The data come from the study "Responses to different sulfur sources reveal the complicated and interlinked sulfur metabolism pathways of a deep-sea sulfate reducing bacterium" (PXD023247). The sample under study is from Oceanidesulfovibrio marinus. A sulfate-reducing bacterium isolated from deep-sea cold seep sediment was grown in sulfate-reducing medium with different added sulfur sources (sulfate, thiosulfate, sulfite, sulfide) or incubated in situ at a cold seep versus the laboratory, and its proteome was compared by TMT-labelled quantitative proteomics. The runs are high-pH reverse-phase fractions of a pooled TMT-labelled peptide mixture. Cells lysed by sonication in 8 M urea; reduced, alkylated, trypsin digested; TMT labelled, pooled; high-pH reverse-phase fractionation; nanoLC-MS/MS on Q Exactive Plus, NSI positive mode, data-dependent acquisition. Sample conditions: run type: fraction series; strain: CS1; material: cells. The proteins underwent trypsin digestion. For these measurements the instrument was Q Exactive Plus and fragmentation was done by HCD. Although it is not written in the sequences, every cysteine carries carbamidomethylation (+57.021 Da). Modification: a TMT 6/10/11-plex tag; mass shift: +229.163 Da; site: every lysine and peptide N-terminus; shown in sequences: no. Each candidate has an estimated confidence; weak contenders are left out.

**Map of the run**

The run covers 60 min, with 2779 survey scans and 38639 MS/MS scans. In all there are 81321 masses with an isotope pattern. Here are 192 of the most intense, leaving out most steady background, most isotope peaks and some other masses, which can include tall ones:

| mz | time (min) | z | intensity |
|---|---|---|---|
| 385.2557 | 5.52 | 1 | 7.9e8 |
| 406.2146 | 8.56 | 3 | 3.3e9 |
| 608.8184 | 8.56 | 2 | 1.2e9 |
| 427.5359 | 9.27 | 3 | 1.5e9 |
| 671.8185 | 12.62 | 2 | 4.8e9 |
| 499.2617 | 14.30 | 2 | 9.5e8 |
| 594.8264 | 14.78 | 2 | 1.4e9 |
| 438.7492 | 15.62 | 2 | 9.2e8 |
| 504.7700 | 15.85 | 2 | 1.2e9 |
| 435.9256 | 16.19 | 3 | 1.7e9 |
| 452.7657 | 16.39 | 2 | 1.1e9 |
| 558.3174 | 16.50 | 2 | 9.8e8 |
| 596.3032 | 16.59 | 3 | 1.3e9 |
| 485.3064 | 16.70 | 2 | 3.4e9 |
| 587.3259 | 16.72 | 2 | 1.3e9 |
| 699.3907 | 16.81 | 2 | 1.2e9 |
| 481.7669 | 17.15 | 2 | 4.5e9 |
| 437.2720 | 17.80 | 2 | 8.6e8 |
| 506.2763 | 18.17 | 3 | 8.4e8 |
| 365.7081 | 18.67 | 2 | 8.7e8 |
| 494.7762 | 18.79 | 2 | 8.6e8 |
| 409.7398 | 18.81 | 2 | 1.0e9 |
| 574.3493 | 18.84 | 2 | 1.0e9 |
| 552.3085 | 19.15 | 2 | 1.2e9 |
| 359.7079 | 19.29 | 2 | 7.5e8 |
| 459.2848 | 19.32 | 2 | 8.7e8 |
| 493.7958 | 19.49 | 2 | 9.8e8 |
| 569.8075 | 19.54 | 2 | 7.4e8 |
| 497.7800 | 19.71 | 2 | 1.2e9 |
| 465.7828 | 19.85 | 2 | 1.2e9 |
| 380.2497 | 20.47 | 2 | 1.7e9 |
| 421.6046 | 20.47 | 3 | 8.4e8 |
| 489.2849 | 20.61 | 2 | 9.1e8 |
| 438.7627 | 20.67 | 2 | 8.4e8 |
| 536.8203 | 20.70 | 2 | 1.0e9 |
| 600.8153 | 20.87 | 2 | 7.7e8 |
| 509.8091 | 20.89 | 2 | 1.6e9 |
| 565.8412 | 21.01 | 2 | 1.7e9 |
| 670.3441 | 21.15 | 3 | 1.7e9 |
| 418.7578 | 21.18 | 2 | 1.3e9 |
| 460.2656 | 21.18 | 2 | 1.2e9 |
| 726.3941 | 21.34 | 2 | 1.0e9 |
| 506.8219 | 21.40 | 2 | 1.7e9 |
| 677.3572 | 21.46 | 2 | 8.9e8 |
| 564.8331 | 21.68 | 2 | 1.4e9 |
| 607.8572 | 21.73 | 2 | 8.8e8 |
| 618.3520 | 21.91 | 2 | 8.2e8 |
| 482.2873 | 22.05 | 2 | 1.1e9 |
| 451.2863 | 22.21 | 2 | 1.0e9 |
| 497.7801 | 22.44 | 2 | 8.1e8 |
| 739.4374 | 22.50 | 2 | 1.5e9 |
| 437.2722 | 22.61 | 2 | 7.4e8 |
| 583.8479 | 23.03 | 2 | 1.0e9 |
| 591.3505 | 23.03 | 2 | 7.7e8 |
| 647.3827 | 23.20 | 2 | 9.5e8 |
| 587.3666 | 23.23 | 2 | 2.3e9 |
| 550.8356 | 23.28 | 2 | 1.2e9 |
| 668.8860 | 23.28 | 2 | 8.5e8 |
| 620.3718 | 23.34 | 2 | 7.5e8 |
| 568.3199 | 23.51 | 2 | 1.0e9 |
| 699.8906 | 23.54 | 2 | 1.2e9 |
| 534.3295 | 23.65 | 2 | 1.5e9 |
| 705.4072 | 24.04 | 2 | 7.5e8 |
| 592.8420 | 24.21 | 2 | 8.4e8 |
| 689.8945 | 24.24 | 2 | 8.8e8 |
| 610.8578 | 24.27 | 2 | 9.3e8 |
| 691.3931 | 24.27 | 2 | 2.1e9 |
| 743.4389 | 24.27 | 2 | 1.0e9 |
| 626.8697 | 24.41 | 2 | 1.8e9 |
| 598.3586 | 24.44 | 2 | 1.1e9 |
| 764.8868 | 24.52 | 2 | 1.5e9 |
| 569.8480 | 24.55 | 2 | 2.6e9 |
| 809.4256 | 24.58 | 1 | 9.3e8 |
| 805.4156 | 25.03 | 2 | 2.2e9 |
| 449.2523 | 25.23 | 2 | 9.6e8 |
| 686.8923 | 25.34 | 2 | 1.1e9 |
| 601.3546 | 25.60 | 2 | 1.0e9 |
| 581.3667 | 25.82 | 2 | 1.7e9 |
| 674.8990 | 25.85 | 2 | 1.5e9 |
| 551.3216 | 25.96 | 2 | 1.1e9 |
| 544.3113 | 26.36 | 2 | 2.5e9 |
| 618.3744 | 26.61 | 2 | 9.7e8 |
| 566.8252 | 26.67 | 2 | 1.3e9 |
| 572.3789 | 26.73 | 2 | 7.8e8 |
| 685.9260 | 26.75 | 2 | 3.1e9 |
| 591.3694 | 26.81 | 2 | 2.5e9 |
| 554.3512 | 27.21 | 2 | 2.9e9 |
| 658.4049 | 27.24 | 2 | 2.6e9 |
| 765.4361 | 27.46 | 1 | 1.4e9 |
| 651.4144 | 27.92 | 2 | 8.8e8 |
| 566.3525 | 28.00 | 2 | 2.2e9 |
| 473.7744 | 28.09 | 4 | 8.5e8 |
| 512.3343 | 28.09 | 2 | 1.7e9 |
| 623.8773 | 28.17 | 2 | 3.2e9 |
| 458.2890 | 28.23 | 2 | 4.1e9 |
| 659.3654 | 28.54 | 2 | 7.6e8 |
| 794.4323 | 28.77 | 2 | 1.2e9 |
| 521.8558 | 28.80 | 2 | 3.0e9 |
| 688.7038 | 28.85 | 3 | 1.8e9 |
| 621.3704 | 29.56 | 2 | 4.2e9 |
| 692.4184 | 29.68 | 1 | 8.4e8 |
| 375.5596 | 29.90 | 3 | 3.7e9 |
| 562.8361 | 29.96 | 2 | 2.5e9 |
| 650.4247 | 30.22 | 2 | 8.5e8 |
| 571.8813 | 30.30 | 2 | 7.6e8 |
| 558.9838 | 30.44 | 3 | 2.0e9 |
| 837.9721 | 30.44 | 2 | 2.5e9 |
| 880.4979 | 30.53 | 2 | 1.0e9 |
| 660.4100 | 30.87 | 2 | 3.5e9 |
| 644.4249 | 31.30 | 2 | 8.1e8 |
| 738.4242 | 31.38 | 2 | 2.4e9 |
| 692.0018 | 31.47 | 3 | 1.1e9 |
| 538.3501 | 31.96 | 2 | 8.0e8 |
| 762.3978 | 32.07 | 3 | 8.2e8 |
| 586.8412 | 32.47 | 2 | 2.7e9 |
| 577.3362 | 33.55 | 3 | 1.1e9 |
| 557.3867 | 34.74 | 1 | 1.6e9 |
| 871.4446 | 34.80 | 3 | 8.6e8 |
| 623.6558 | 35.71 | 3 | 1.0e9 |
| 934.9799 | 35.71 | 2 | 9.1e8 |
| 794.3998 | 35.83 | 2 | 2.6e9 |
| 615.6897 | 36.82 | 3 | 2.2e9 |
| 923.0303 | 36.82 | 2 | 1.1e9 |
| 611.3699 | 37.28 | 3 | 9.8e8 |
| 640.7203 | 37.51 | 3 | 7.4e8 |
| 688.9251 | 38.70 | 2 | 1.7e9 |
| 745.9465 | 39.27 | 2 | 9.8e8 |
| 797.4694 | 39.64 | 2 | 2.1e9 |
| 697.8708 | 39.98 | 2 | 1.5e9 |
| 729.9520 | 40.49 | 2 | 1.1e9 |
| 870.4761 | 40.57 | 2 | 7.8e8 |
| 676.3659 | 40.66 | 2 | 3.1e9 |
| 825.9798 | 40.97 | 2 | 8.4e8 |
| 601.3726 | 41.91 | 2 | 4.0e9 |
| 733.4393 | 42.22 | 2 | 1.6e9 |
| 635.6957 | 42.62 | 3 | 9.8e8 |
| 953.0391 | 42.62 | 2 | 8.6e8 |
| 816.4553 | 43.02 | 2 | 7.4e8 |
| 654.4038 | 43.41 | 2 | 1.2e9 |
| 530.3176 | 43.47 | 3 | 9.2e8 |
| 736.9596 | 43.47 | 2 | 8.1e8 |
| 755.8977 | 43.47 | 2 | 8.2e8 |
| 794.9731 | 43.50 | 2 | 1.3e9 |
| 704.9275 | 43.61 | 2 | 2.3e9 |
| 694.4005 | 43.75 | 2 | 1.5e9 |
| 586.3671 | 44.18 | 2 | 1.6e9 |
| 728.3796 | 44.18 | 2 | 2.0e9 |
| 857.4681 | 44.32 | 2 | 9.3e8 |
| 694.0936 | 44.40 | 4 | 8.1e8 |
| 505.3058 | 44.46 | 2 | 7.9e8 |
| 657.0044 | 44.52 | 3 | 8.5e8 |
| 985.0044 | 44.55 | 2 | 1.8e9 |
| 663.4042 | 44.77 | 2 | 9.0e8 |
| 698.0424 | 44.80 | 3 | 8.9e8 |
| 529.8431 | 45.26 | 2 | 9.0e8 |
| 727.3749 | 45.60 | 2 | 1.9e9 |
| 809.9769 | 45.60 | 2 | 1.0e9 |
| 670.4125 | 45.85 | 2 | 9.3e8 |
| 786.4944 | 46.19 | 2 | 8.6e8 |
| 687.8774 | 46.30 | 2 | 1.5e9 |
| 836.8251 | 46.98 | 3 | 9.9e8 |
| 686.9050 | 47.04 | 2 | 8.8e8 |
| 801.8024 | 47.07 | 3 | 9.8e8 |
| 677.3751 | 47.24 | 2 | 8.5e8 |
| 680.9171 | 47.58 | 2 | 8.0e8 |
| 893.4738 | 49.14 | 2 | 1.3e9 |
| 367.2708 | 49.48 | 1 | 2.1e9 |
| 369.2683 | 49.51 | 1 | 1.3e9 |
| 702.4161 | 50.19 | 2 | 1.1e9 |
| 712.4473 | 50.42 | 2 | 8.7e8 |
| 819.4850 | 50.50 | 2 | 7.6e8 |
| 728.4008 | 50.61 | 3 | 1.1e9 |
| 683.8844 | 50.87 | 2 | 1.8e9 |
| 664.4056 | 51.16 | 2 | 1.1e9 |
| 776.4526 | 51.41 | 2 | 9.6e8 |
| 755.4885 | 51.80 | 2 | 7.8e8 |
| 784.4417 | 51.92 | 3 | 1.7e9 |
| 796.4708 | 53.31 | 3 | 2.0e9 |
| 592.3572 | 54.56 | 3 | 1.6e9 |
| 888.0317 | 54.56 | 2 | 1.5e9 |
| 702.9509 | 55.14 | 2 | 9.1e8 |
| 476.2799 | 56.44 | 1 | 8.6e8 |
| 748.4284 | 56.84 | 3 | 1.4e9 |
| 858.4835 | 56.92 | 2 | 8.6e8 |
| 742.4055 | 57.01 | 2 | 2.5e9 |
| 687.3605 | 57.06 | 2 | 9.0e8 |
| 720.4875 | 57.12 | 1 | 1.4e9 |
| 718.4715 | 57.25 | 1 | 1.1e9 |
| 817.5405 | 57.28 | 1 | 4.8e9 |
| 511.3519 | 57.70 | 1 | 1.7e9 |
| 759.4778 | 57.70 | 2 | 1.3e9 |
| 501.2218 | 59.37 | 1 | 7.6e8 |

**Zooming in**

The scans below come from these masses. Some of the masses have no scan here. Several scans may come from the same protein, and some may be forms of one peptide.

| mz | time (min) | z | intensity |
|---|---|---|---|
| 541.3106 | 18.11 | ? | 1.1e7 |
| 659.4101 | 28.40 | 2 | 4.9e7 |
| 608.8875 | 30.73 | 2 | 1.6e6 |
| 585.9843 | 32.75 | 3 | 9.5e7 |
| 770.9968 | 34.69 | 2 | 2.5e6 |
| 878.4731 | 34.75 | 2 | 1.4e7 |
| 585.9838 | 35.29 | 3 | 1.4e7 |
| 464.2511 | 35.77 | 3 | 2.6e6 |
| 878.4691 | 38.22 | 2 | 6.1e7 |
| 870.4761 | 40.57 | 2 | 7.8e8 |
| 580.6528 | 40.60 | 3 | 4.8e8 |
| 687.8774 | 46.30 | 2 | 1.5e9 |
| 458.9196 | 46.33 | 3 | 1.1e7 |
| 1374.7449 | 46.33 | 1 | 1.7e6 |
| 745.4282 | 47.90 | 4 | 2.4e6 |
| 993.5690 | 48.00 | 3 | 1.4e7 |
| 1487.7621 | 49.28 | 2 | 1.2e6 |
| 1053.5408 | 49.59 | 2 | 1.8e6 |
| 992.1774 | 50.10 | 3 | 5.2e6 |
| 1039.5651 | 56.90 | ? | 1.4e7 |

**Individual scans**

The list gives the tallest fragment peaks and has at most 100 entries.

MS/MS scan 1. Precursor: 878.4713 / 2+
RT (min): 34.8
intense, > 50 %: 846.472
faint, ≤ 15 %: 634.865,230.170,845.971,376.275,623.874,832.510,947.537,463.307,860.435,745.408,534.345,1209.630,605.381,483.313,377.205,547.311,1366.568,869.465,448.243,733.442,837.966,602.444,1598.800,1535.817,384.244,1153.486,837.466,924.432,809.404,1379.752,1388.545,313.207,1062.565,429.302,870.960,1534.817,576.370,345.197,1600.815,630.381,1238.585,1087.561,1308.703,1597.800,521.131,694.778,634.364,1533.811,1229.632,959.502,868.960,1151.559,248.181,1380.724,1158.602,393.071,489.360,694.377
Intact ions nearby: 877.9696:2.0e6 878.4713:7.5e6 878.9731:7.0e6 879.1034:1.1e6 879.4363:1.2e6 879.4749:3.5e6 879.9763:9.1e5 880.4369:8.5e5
Ions assigned:
  230.170 tag ion
  376.275 y1
  377.205 b1
  384.244 b2-CH4SO
  448.243 b2
  463.307 y2
  483.313 b3-CH4SO
  534.345 y3
  547.311 b3
  605.381 y4
  630.381 b4-CH4SO
  694.377 b4
  733.442 y5
  745.408 b5-CH4SO
  809.404 b5
  832.510 y6
  846.472 prec-CH4SO²⁺
  860.435 b6-CH4SO
  869.465 prec-H2O²⁺
  924.432 b6
  947.537 y7
  959.502 b7-CH4SO
  1062.565 y8
  1087.561 b8-CH4SO
  1151.559 b8
  1158.602 b9-CH4SO
  1209.630 y9
  1229.632 b10-CH4SO
  1308.703 y10
Peptide candidates:
* M[+15.9949]AVFDDVQAASK, probability 99%

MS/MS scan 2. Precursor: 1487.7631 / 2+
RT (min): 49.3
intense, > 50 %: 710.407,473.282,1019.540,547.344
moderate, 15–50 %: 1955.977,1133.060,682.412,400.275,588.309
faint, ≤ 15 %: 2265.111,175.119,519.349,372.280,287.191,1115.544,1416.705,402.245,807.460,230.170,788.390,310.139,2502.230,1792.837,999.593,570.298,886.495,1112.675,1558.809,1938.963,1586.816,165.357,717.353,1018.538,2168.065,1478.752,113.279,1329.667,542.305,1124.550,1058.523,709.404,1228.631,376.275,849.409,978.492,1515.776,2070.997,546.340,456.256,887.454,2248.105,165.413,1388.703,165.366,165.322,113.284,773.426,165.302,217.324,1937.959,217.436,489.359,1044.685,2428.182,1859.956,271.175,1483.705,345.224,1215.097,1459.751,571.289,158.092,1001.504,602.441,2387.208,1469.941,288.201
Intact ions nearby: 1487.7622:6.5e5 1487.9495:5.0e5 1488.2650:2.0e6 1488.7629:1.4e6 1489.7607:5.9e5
Ions assigned:
  158.092 y1-NH3
  175.119 y1
  230.170 tag ion
  271.175 y2-NH3
  287.191 b1
  288.201 y2
  310.139 internal-PPD
  345.224 y3
  372.280 a2
  400.275 b2
  402.245 y4
  456.256 y5-NH3
  473.282 y5
  519.349 a3
  547.344 b3
  571.289 y6-NH3
  588.309 y6
  682.412 a4
  710.407 b4
  717.353 y7
  788.390 y8
  807.460 b5
  886.495 b6-H2O
  887.454 y9
  978.492 y21²⁺
  1001.504 y10
  1019.540 b7
  1058.523 y11
  1115.544 y12
  1124.550 y24-NH3²⁺
  1133.060 y24²⁺
  1228.631 y13
  1329.667 y14
  1388.703 b11
  1416.705 y15
  1459.751 b12
  1478.752 prec-H2O²⁺
  1515.776 y16
  1558.809 b13
  1586.816 y17
  1937.959 y21-H2O
  1938.963 y21-NH3
  1955.977 y21
  2070.997 y22
  2168.065 y23
  2265.111 y24
  2387.208 b22
  2428.182 y25
  2502.230 b23
Peptide candidates:
* GLFYPPDPGSQAVSTLGGNVAEN[+0.9840]AGGLR, probability 99%

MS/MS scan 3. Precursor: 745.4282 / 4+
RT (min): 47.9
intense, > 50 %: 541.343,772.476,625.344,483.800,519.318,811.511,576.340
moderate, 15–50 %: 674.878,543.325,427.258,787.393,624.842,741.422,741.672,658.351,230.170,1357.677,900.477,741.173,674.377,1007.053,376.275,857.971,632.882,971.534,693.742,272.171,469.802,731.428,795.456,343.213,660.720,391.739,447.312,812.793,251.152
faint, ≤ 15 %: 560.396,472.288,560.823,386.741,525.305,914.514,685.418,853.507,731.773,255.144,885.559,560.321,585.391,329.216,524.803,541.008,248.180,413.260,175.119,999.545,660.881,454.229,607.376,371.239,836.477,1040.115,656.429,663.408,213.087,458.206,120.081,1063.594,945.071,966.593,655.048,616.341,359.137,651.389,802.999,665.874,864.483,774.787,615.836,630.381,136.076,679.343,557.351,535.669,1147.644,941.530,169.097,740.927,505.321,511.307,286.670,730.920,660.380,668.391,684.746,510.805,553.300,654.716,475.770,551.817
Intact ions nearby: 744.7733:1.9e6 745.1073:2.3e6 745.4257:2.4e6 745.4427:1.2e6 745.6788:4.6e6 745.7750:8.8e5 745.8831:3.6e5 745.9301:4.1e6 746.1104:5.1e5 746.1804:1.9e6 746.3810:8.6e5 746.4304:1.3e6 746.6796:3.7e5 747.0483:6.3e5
Ions assigned:
  169.097 internal-PA
  175.119 y1
  230.170 tag ion
  251.152 b2²⁺
  255.144 y2-NH3
  272.171 y2
  286.670 b3²⁺
  343.213 b4²⁺
  359.137 internal-PTC
  371.239 y3
  391.739 b5²⁺
  427.258 b6²⁺
  458.206 internal-PTCV
  472.288 y4
  483.800 b7²⁺
  510.805 b8-NH3²⁺
  511.307 b8-NH3²⁺ iso1
  519.318 b8²⁺
  541.343 b11³⁺
  543.325 y5
  576.340 b9²⁺
  585.391 internal-NLK
  607.376 b13³⁺
  632.882 b10²⁺
  656.429 internal-ANLK
  658.351 y6
  660.720 b14³⁺
  668.391 b4-NH3
  679.343 y12²⁺
  685.418 b4
  693.742 b15³⁺
  740.927 prec-H2O⁴⁺
  741.173 prec-NH3⁴⁺
  741.422 prec-NH3⁴⁺ iso1
  741.672 prec-NH3⁴⁺ iso2
  787.393 y7
  802.999 b11-NH3²⁺
  811.511 b11²⁺
  812.793 b18³⁺
  836.477 b19³⁺
  853.507 b6
  857.971 y13²⁺
  900.477 y8
  914.514 y14²⁺
  966.593 b7
  971.534 y15²⁺
  999.545 y9
  1007.053 y16²⁺
  1040.115 b15²⁺
  1063.594 y17²⁺
  1147.644 y19²⁺
  1357.677 y12
Peptide candidates:
* RDALPALANLKPTCVLEDATVPR, probability 99%
Probably co-isolated: VLDHTPGVAEVLPDIAK (3+), giving y1 376.275, y2 447.312, b3 557.351, y3 560.396, y5 772.476, b5 795.456, y6 885.559

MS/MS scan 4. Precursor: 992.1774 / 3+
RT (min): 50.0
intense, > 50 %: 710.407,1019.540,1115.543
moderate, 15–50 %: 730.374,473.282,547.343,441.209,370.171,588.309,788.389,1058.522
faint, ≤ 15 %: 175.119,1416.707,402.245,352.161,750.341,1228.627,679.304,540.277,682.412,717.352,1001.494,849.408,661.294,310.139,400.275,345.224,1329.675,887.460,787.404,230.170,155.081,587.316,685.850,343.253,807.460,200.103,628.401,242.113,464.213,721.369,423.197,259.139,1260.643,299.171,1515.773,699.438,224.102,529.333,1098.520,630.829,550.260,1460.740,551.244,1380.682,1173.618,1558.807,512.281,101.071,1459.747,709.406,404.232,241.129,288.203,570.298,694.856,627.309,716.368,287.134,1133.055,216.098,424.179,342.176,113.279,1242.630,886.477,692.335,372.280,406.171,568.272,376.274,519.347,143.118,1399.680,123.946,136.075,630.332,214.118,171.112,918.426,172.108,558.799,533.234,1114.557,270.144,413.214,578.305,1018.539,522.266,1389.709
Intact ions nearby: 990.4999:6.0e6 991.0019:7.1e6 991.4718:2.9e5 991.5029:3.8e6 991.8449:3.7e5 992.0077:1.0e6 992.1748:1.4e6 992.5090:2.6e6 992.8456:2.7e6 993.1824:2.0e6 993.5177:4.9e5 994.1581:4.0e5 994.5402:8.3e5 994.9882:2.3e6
Same neutral mass as scan 2, at another charge. Shared peaks include scan 2's y10, y11, y12, y13, y14, y15, y16 and y24²⁺.
Ions assigned:
  101.071 imm. Q
  136.075 imm. Y
  143.118 internal-AV-CO
  155.081 internal-PG
  171.112 internal-AV
  172.108 internal-QA-CO
  175.119 y1
  200.103 internal-QA
  214.118 internal-NV
  216.098 internal-SQ
  224.102 internal-PGS-H2O
  230.170 tag ion
  242.113 internal-PGS
  287.134 internal-SQA
  288.203 y2
  299.171 internal-QAV
  310.139 internal-PPD
  342.176 internal-LGGN
  345.224 y3
  370.171 internal-PGSQ
  372.280 a2
  400.275 b2
  402.245 y4
  441.209 internal-PGSQA
  464.213 internal-PPDPG
  473.282 y5
  519.347 a3
  529.333 b3-H2O
  540.277 internal-PGSQAV
  547.343 b3
  551.244 internal-PPDPGS
  588.309 y6
  682.412 a4
  710.407 b4
  717.352 y7
  788.389 y8
  807.460 b5
  887.460 y9
  1001.494 y10
  1019.540 b7
  1058.522 y11
  1098.520 y12-NH3
  1115.543 y12
  1133.055 y24²⁺
  1173.618 b9
  1228.627 y13
  1242.630 b10-H2O
  1260.643 b10
  1329.675 y14
  1399.680 y15-NH3
  1416.707 y15
  1459.747 b12
  1460.740 b12 iso1
  1515.773 y16
  1558.807 b13
Peptide candidates:
* GLFYPPDPGSQAVSTLGGNVAEN[+0.9840]AGGLR, probability 98%

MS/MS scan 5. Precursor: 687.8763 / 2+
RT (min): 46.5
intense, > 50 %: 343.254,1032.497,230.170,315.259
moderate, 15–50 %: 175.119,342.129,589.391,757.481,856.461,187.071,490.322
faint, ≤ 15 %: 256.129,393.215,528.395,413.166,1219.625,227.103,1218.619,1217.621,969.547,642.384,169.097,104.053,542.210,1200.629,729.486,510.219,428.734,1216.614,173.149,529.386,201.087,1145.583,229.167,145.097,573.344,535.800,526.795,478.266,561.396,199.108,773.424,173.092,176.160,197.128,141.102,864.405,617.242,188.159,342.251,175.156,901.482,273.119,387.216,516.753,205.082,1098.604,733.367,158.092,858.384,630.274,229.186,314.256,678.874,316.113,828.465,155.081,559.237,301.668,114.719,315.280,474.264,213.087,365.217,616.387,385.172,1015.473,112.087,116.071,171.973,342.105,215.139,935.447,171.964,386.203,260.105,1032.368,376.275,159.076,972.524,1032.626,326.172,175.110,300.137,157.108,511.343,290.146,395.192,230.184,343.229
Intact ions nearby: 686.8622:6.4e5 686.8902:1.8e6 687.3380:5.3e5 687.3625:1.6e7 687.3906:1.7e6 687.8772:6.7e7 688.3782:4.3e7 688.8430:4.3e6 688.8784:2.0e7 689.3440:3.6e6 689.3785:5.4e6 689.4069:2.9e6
Ions assigned:
  104.053 imm. M
  112.087 imm. R-NH3
  157.108 y1-H2O
  158.092 y1-NH3
  175.119 y1
  230.170 tag ion
  273.119 y2-NH3
  290.146 y2
  300.137 internal-PAM
  301.668 y5²⁺
  315.259 a1
  343.254 b1
  386.203 y3-NH3
  474.264 y4
  511.343 b3
  516.753 y9²⁺
  559.237 internal-PAMMQ
  630.274 internal-PAMMQA
  642.384 b4
  678.874 prec-H2O²⁺
  733.367 y6
  773.424 b5
  864.405 y7
  901.482 b6
  935.447 y8
  972.524 b7
  1015.473 y9-NH3
  1032.497 y9
  1200.629 b9
Peptide candidates:
* IPAMMQALDR, probability 99%

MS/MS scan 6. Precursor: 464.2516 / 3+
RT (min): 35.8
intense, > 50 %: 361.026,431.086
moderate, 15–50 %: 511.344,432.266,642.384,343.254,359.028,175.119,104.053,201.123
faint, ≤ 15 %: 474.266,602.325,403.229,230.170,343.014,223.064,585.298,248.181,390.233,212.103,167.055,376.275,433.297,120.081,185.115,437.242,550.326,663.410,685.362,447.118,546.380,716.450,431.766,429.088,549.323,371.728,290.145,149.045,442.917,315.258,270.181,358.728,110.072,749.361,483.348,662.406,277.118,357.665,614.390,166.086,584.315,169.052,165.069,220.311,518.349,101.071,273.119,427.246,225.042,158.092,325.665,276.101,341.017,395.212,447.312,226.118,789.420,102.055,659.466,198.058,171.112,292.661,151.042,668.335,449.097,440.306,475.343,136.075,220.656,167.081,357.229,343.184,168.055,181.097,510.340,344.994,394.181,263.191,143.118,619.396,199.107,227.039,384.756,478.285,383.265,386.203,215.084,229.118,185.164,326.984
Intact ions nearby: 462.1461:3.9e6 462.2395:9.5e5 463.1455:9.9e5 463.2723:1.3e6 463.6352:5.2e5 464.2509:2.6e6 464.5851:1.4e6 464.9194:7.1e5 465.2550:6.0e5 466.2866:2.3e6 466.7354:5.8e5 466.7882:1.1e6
Compared with scan 5, the neutral mass is about 15.99 Da heavier. Recurring here: that scan's b1, b3, b4, y1, y2 and y4. Shifted by that mass: scan 5's b5 to 789.420, y6 to 749.361.
Ions assigned:
  101.071 imm. Q
  104.053 imm. M
  158.092 y1-NH3
  175.119 y1
  230.170 tag ion
  273.119 y2-NH3
  290.145 y2
  292.661 y5-H2O²⁺
  315.258 a1
  343.254 b1
  386.203 y3-NH3
  403.229 y3
  440.306 b2
  442.917 prec-CH4SO³⁺
  474.266 y4
  483.348 a3
  511.344 b3
  584.315 y5-H2O
  585.298 y5-NH3
  602.325 y5
  614.390 a4
  642.384 b4
  685.362 y6-CH4SO
  749.361 y6
  789.420 b5
Peptide candidates:
* IPAMM[+15.9949]QALDR, probability 99%

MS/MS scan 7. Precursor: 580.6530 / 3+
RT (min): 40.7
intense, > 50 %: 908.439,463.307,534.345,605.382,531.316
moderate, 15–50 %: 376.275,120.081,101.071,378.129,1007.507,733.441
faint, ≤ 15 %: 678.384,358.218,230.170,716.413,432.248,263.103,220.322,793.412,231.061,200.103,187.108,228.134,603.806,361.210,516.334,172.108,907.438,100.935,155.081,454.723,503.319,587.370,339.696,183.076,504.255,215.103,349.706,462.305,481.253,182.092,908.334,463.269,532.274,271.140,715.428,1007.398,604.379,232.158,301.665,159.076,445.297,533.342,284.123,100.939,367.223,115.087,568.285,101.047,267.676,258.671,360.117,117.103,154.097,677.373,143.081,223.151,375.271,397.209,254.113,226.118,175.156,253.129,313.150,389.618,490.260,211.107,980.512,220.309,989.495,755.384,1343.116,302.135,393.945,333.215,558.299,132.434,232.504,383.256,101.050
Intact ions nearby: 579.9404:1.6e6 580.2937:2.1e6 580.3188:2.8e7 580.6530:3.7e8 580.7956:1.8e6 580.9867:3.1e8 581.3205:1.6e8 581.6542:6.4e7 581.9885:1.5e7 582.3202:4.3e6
Against scan 1, the neutral mass is about 15.99 Da lighter. Recurring here: that scan's y1, y2, y3, y4 and y5. Shifted by that mass: scan 1's b1 to 361.210, b2 to 432.248, b3 to 531.316, b4 to 678.384, b5 to 793.412.
Ions assigned:
  101.071 imm. Q
  115.087 internal-AA-CO
  120.081 imm. F
  143.081 internal-AA
  159.076 internal-AS
  172.108 internal-QA-CO
  187.108 internal-DV-CO
  200.103 internal-QA
  215.103 internal-DV
  223.151 y2-H2O²⁺
  228.134 internal-VQ
  230.170 tag ion
  231.061 internal-DD
  232.158 y2²⁺
  258.671 y3-H2O²⁺
  263.103 internal-FD
  267.676 y3²⁺
  271.140 internal-QAA
  333.215 a1
  358.218 y5-H2O²⁺
  361.210 b1
  367.223 y5²⁺
  376.275 y1
  378.129 internal-FDD
  432.248 b2
  445.297 y2-H2O
  463.307 y2
  503.319 a3
  516.334 y3-H2O
  531.316 b3
  534.345 y3
  587.370 y4-H2O
  605.382 y4
  678.384 b4
  715.428 y5-H2O
  716.413 y5-NH3
  733.441 y5
  793.412 b5
  908.439 b6
  989.495 b7-H2O
  1007.507 b7
Peptide candidates:
* MAVFDDVQAASK, probability 99%

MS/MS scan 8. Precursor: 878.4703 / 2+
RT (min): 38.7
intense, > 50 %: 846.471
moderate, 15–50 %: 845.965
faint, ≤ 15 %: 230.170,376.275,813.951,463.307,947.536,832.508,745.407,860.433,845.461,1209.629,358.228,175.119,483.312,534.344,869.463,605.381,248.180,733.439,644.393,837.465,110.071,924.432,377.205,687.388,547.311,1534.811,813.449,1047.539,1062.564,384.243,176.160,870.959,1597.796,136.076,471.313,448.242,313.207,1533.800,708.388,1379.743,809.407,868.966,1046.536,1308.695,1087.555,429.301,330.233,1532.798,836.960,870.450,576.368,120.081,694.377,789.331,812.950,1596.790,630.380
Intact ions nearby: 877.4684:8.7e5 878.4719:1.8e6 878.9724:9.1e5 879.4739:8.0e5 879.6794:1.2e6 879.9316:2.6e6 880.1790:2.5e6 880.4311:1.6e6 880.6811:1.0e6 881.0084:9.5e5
Same precursor as scan 1, but 4 min later. The peaks in common include scan 1's y3, y4, y5, y6, y7, y8, y9 and y10.
Ions assigned:
  120.081 imm. F
  230.170 tag ion
  376.275 y1
  377.205 b1
  384.243 b2-CH4SO
  448.242 b2
  463.307 y2
  483.312 b3-CH4SO
  534.344 y3
  547.311 b3
  605.381 y4
  630.380 b4-CH4SO
  694.377 b4
  733.439 y5
  745.407 b5-CH4SO
  809.407 b5
  832.508 y6
  846.471 prec-CH4SO²⁺
  860.433 b6-CH4SO
  869.463 prec-H2O²⁺
  924.432 b6
  947.536 y7
  1062.564 y8
  1087.555 b8-CH4SO
  1209.629 y9
  1308.695 y10
  1379.743 y11
Peptide candidates:
* M[+15.9949]AVFDDVQAASK, probability 99%

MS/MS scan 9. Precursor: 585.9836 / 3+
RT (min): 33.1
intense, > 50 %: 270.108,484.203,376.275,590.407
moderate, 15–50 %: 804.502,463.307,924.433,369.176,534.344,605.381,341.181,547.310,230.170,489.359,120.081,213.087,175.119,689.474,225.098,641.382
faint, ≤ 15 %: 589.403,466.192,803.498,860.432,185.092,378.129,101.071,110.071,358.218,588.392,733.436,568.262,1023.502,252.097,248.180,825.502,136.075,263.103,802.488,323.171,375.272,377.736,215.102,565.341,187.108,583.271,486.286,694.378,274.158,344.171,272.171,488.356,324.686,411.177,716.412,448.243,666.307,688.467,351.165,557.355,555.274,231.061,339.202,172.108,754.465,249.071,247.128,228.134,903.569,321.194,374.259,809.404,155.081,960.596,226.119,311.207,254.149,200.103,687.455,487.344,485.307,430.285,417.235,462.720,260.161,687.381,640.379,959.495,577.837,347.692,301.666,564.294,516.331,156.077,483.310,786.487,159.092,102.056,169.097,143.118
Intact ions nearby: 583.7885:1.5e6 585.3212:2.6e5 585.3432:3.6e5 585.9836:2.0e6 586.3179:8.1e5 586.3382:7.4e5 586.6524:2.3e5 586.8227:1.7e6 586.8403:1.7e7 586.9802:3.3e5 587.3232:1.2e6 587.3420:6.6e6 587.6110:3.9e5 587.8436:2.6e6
The same neutral mass as scan 1, in a different charge state, but 2 min earlier. Recurring here: scan 1's b4, b5, b6, y1, y2, y3, y4 and y5.
Ions assigned:
  101.071 imm. Q
  120.081 imm. F
  230.170 tag ion
  358.218 y5-H2O²⁺
  376.275 y1
  378.129 internal-FDD
  448.243 b2
  463.307 y2
  483.310 b3-CH4SO
  516.331 y3-H2O
  534.344 y3
  547.310 b3
  605.381 y4
  694.378 b4
  716.412 y5-NH3
  733.436 y5
  809.404 b5
  860.432 b6-CH4SO
  924.433 b6
  959.495 b7-CH4SO
  1023.502 b7
Peptide candidates:
* M[+15.9949]AVFDDVQAASK, probability 99%

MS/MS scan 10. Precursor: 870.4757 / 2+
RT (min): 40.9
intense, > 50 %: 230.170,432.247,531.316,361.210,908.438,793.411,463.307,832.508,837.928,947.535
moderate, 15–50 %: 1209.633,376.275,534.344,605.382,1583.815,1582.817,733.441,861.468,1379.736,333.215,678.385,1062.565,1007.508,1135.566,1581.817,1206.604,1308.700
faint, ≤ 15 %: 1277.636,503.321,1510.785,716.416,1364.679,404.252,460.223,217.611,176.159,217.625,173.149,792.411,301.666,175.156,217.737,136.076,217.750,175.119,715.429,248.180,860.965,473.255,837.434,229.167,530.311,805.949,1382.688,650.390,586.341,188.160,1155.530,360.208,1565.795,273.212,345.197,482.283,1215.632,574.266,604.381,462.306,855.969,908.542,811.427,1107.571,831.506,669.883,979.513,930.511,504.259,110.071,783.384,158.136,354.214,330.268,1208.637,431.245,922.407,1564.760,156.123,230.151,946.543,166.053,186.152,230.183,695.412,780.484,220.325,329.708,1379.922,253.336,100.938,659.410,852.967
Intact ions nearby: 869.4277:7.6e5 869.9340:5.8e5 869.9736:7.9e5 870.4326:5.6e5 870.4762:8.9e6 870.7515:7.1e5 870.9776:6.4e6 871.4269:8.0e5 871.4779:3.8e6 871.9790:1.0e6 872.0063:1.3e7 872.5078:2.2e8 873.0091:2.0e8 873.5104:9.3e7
Same neutral mass as scan 7, at another charge and at about the same time. Shared peaks include scan 7's b5, b6, b7, y1, y2, y3, y4 and y5.
Ions assigned:
  230.170 tag ion
  333.215 a1
  361.210 b1
  376.275 y1
  404.252 a2
  432.247 b2
  463.307 y2
  503.321 a3
  531.316 b3
  534.344 y3
  605.382 y4
  650.390 a4
  678.385 b4
  715.429 y5-H2O
  716.416 y5-NH3
  733.441 y5
  793.411 b5
  832.508 y6
  861.468 prec-H2O²⁺
  908.438 b6
  930.511 y7-NH3
  947.535 y7
  979.513 a7
  1007.508 b7
  1062.565 y8
  1107.571 a8
  1135.566 b8
  1206.604 b9
  1209.633 y9
  1277.636 b10
  1308.700 y10
  1364.679 b11
  1379.736 y11
Peptide candidates:
* MAVFDDVQAASK, probability 99%

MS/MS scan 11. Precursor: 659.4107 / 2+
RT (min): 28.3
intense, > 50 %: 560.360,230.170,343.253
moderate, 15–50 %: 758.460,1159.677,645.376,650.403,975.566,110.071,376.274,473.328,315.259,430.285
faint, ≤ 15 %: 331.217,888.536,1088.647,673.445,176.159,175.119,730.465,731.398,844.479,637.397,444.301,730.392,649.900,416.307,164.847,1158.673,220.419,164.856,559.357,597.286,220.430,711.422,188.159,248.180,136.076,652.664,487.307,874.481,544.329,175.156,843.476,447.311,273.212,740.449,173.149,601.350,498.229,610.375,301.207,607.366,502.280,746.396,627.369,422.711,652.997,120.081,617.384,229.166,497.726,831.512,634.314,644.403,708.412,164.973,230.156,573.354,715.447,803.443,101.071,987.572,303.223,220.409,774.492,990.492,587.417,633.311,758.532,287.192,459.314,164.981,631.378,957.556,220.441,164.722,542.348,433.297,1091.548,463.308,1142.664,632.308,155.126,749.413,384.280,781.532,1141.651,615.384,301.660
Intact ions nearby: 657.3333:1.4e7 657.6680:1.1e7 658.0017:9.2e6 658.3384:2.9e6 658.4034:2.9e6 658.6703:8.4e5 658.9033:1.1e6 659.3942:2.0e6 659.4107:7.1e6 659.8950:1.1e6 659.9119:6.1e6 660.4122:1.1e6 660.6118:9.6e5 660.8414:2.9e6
Ions assigned:
  230.170 tag ion
  315.259 a1
  343.253 b1
  376.274 y1
  430.285 b2
  459.314 a3
  463.308 y2
  487.307 b3
  542.348 y3-H2O
  544.329 b4
  560.360 y3
  617.384 a5
  627.369 b5-H2O
  645.376 b5
  650.403 prec-H2O²⁺
  673.445 y4
  730.465 a6
  740.449 b6-H2O
  758.460 b6
  774.492 y5
  831.512 y6
  888.536 y7
  957.556 y8-H2O
  975.566 y8
Peptide candidates:
* LSGGTIPSK, probability 99%

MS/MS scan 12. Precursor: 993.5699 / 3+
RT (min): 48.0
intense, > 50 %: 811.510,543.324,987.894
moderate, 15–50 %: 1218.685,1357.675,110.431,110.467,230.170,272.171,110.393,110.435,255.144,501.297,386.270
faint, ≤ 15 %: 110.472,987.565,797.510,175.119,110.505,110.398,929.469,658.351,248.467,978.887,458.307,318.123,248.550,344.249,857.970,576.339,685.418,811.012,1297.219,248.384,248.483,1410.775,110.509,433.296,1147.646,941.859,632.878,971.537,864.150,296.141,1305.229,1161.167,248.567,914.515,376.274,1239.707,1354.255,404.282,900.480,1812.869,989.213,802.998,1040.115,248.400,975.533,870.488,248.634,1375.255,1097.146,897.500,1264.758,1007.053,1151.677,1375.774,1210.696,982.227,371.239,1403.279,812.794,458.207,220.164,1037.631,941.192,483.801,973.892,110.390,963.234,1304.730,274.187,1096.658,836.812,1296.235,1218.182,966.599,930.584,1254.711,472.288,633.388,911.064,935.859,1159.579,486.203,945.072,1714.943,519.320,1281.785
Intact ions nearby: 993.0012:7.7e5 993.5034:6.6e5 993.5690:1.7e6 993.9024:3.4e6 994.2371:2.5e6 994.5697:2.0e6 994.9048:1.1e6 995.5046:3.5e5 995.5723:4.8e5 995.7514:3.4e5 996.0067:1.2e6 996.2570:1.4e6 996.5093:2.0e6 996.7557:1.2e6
The same neutral mass as scan 3, in a different charge state and at about the same time. The peaks in common include that scan's y6, y8, y12, y13²⁺, y14²⁺, y15²⁺, y16²⁺ and y19²⁺.
Ions assigned:
  175.119 y1
  230.170 tag ion
  255.144 y2-NH3
  272.171 y2
  371.239 y3
  386.270 b1
  458.207 internal-PTCV
  472.288 y4
  483.801 b7²⁺
  501.297 b2
  519.320 b8²⁺
  543.324 y5
  576.339 b9²⁺
  632.878 b10²⁺
  658.351 y6
  685.418 b4
  802.998 b11-NH3²⁺
  811.510 b11²⁺
  857.970 y13²⁺
  900.480 y8
  914.515 y14²⁺
  966.599 b7
  971.537 y15²⁺
  987.565 prec-H2O³⁺
  987.894 prec-NH3³⁺
  1007.053 y16²⁺
  1037.631 b8
  1040.115 b15²⁺
  1096.658 b16²⁺
  1147.646 y19²⁺
  1151.677 b9
  1159.579 y10
  1161.167 b17²⁺
  1218.685 b18²⁺
  1239.707 y21²⁺
  1264.758 b10
  1297.219 y22²⁺
  1304.730 b20²⁺
  1305.229 b20²⁺ iso1
  1354.255 b21²⁺
  1357.675 y12
  1714.943 y13
Peptide candidates:
* RDALPALANLKPTCVLEDATVPR, probability 99%

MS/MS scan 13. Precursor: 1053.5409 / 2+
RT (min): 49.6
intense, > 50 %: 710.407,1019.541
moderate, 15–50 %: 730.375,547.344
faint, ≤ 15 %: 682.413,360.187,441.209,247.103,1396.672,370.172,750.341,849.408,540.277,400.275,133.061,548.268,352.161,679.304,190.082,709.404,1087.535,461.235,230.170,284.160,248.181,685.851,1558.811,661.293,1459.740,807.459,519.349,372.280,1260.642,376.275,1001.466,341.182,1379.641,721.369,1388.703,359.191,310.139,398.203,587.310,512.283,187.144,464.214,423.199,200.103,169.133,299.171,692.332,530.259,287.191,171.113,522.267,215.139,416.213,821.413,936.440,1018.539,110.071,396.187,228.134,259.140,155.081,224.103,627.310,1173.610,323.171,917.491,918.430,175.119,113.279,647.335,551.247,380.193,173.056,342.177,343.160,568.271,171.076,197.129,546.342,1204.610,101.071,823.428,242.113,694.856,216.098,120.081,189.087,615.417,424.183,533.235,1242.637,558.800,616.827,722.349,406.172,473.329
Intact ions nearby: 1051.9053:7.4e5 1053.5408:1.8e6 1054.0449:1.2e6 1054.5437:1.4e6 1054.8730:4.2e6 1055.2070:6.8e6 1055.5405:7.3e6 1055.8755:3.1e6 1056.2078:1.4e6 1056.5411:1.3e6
Against scan 4, this peptide measures about 868.44 Da lighter. Recurring here: scan 4's b3, b4, b5, b7, b9, b10, b12 and b13. Moved by the same mass: that scan's y11 to 190.082 (y2 here), y12 to 247.103 (y3 here), y13 to 360.187 (y4 here), y14 to 461.235 (y5 here), y15 to 548.268 (y6 here).
Ions assigned:
  101.071 imm. Q
  120.081 imm. F
  133.061 y1
  155.081 internal-PG
  171.076 internal-ST-H2O
  171.113 internal-AV
  173.056 y2-NH3
  187.144 internal-TL-CO
  189.087 internal-ST
  190.082 y2
  197.129 internal-TL-H2O
  200.103 internal-QA
  215.139 internal-TL
  216.098 internal-SQ
  224.103 internal-PGS-H2O
  228.134 internal-LGG
  230.170 tag ion
  242.113 internal-PGS
  247.103 y3
  287.191 b1
  299.171 internal-QAV
  310.139 internal-PPD
  342.177 y4-H2O
  343.160 y4-NH3
  359.191 internal-AVST
  360.187 y4
  370.172 internal-PGSQ
  372.280 a2
  400.275 b2
  441.209 internal-PGSQA
  461.235 y5
  464.214 internal-PPDPG
  519.349 a3
  530.259 y6-H2O
  540.277 internal-PGSQAV
  547.344 b3
  548.268 y6
  551.247 internal-PPDPGS
  647.335 y7
  682.413 a4
  710.407 b4
  807.459 b5
  1019.541 b7
  1087.535 y12
  1173.610 b9
  1242.637 b10-H2O
  1260.642 b10
  1379.641 y15-NH3
  1388.703 b11
  1396.672 y15
  1459.740 b12
  1558.811 b13
Peptide candidates:
* GLFYPPDPGSQAVSTLGGN, probability 99%

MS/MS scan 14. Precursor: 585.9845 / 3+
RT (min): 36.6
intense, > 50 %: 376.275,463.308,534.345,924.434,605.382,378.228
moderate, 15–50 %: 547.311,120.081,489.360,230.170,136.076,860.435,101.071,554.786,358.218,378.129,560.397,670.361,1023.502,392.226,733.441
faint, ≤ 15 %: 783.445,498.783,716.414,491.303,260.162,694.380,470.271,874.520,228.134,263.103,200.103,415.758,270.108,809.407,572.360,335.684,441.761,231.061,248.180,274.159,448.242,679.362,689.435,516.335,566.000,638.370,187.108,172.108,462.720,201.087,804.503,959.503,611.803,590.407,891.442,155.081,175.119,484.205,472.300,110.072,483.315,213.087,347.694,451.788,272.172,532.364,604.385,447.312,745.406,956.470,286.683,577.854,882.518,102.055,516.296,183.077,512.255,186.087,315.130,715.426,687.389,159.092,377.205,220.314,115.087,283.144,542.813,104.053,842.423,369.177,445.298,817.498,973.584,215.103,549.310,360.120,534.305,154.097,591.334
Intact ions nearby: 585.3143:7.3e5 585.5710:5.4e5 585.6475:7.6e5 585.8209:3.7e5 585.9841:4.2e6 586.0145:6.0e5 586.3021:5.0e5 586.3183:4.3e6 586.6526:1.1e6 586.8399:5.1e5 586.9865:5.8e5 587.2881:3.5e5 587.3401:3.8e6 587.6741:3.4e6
The same precursor as scan 9, but 3 min later. Recurring here: scan 9's b5, b6, b7, y1, y2, y3, y4 and y5.
Ions assigned:
  101.071 imm. Q
  104.053 imm. M
  120.081 imm. F
  172.108 internal-QA-CO
  187.108 internal-DV-CO
  200.103 internal-QA
  215.103 internal-DV
  228.134 internal-VQ
  230.170 tag ion
  231.061 internal-DD
  263.103 internal-FD
  358.218 y5-H2O²⁺
  376.275 y1
  377.205 b1
  378.129 internal-FDD
  445.298 y2-H2O
  448.242 b2
  463.308 y2
  483.315 b3-CH4SO
  516.335 y3-H2O
  534.345 y3
  547.311 b3
  605.382 y4
  694.380 b4
  715.426 y5-H2O
  716.414 y5-NH3
  733.441 y5
  745.406 b5-CH4SO
  809.407 b5
  860.435 b6-CH4SO
  924.434 b6
  959.503 b7-CH4SO
  1023.502 b7
Peptide candidates:
* M[+15.9949]AVFDDVQAASK, probability 99%

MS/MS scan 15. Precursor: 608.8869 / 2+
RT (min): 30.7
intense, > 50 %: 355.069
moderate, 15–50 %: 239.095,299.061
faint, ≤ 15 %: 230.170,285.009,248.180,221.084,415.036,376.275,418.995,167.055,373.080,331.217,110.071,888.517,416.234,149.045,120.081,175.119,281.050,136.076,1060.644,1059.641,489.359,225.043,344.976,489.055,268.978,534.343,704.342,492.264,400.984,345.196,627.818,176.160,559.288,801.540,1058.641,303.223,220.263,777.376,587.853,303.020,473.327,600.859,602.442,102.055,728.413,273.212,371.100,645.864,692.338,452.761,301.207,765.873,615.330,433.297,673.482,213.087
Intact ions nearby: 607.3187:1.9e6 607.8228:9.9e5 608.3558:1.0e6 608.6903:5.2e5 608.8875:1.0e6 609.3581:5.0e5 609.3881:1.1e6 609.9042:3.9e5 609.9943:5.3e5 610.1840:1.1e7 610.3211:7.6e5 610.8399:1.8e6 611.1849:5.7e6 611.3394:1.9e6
Ions assigned:
  230.170 tag ion
  273.212 a1
  301.207 b1
  376.275 y1
  416.234 b2
  489.359 y2
  602.442 y3
  615.330 b4
  673.482 y4
  728.413 b5
  801.540 y5
Peptide candidates:
* ADQALLK, probability 90%

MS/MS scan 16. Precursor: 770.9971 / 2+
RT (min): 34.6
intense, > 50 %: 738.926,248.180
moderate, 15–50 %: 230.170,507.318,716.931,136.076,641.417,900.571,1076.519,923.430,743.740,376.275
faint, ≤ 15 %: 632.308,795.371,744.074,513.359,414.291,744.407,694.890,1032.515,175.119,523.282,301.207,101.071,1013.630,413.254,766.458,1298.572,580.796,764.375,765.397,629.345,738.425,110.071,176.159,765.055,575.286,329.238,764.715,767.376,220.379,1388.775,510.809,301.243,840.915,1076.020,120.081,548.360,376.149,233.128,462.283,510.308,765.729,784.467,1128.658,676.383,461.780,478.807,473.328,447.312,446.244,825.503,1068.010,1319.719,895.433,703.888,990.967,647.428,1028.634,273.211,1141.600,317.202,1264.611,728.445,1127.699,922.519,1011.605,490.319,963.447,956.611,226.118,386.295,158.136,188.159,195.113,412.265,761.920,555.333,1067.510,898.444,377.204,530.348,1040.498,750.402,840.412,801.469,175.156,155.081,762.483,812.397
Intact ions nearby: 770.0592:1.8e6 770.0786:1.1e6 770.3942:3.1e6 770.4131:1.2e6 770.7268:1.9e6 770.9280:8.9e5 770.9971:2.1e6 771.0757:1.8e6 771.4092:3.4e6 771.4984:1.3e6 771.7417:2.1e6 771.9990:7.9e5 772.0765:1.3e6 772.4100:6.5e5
Ions assigned:
  101.071 imm. Q
  230.170 tag ion
  273.211 a1
  301.207 b1
  376.275 y1
  386.295 a2
  414.291 b2
  447.312 y2
  513.359 b3
  530.348 y3-H2O
  548.360 y3
  641.417 b4
  647.428 y4
  762.483 prec-NH3²⁺
  900.571 y7
  1011.605 y8-NH3
  1028.634 y8
  1127.699 y9
Peptide candidates:
* AIVQPGVVTAK, probability 90%

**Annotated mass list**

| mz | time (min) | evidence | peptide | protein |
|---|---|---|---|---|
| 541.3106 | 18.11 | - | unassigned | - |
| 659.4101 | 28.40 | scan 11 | LSGGTIPSK | FAD-binding protein (A0A6P1ZFW2) |
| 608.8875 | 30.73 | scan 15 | ADQALLK | FAD-binding protein (A0A6P1ZFW2) |
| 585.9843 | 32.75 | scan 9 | M[+15.9949]AVFDDVQAASK | FAD-binding protein (A0A6P1ZFW2) |
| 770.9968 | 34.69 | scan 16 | AIVQPGVVTAK | FAD-binding protein (A0A6P1ZFW2) |
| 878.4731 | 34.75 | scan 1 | M[+15.9949]AVFDDVQAASK | FAD-binding protein (A0A6P1ZFW2) |
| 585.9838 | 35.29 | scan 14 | M[+15.9949]AVFDDVQAASK | FAD-binding protein (A0A6P1ZFW2) |
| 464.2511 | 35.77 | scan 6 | IPAMM[+15.9949]QALDR | FAD-binding protein (A0A6P1ZFW2) |
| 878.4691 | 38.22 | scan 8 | M[+15.9949]AVFDDVQAASK | FAD-binding protein (A0A6P1ZFW2) |
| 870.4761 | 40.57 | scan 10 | MAVFDDVQAASK | FAD-binding protein (A0A6P1ZFW2) |
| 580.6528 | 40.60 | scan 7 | MAVFDDVQAASK | FAD-binding protein (A0A6P1ZFW2) |
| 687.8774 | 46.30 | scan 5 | IPAMMQALDR | FAD-binding protein (A0A6P1ZFW2) |
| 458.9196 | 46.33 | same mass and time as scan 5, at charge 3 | IPAMMQALDR | FAD-binding protein (A0A6P1ZFW2) |
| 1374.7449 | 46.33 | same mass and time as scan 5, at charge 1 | IPAMMQALDR | FAD-binding protein (A0A6P1ZFW2) |
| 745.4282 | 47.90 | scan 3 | RDALPALANLKPTCVLEDATVPR | FAD-binding protein (A0A6P1ZFW2) |
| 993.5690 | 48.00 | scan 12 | RDALPALANLKPTCVLEDATVPR | FAD-binding protein (A0A6P1ZFW2) |
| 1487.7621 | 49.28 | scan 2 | GLFYPPDPGSQAVSTLGGNVAEN[+0.9840]AGGLR | FAD-binding protein (A0A6P1ZFW2) |
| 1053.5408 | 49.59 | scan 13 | GLFYPPDPGSQAVSTLGGN | FAD-binding protein (A0A6P1ZFW2) |
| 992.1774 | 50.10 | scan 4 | GLFYPPDPGSQAVSTLGGNVAEN[+0.9840]AGGLR | FAD-binding protein (A0A6P1ZFW2) |
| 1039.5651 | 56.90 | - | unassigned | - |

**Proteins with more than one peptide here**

- Scans 1, 2, 3, 4, 5, 6, 7, 8, 9, 10, 11, 12, 13, 14, 15 and 16: 8 peptides of FAD-binding protein (DQK91_10490, A0A6P1ZFW2). These scans cover residues 2-8, 76-84, 107-117, 126-153, 224-235, 324-346 and 349-358 of its 463 residues.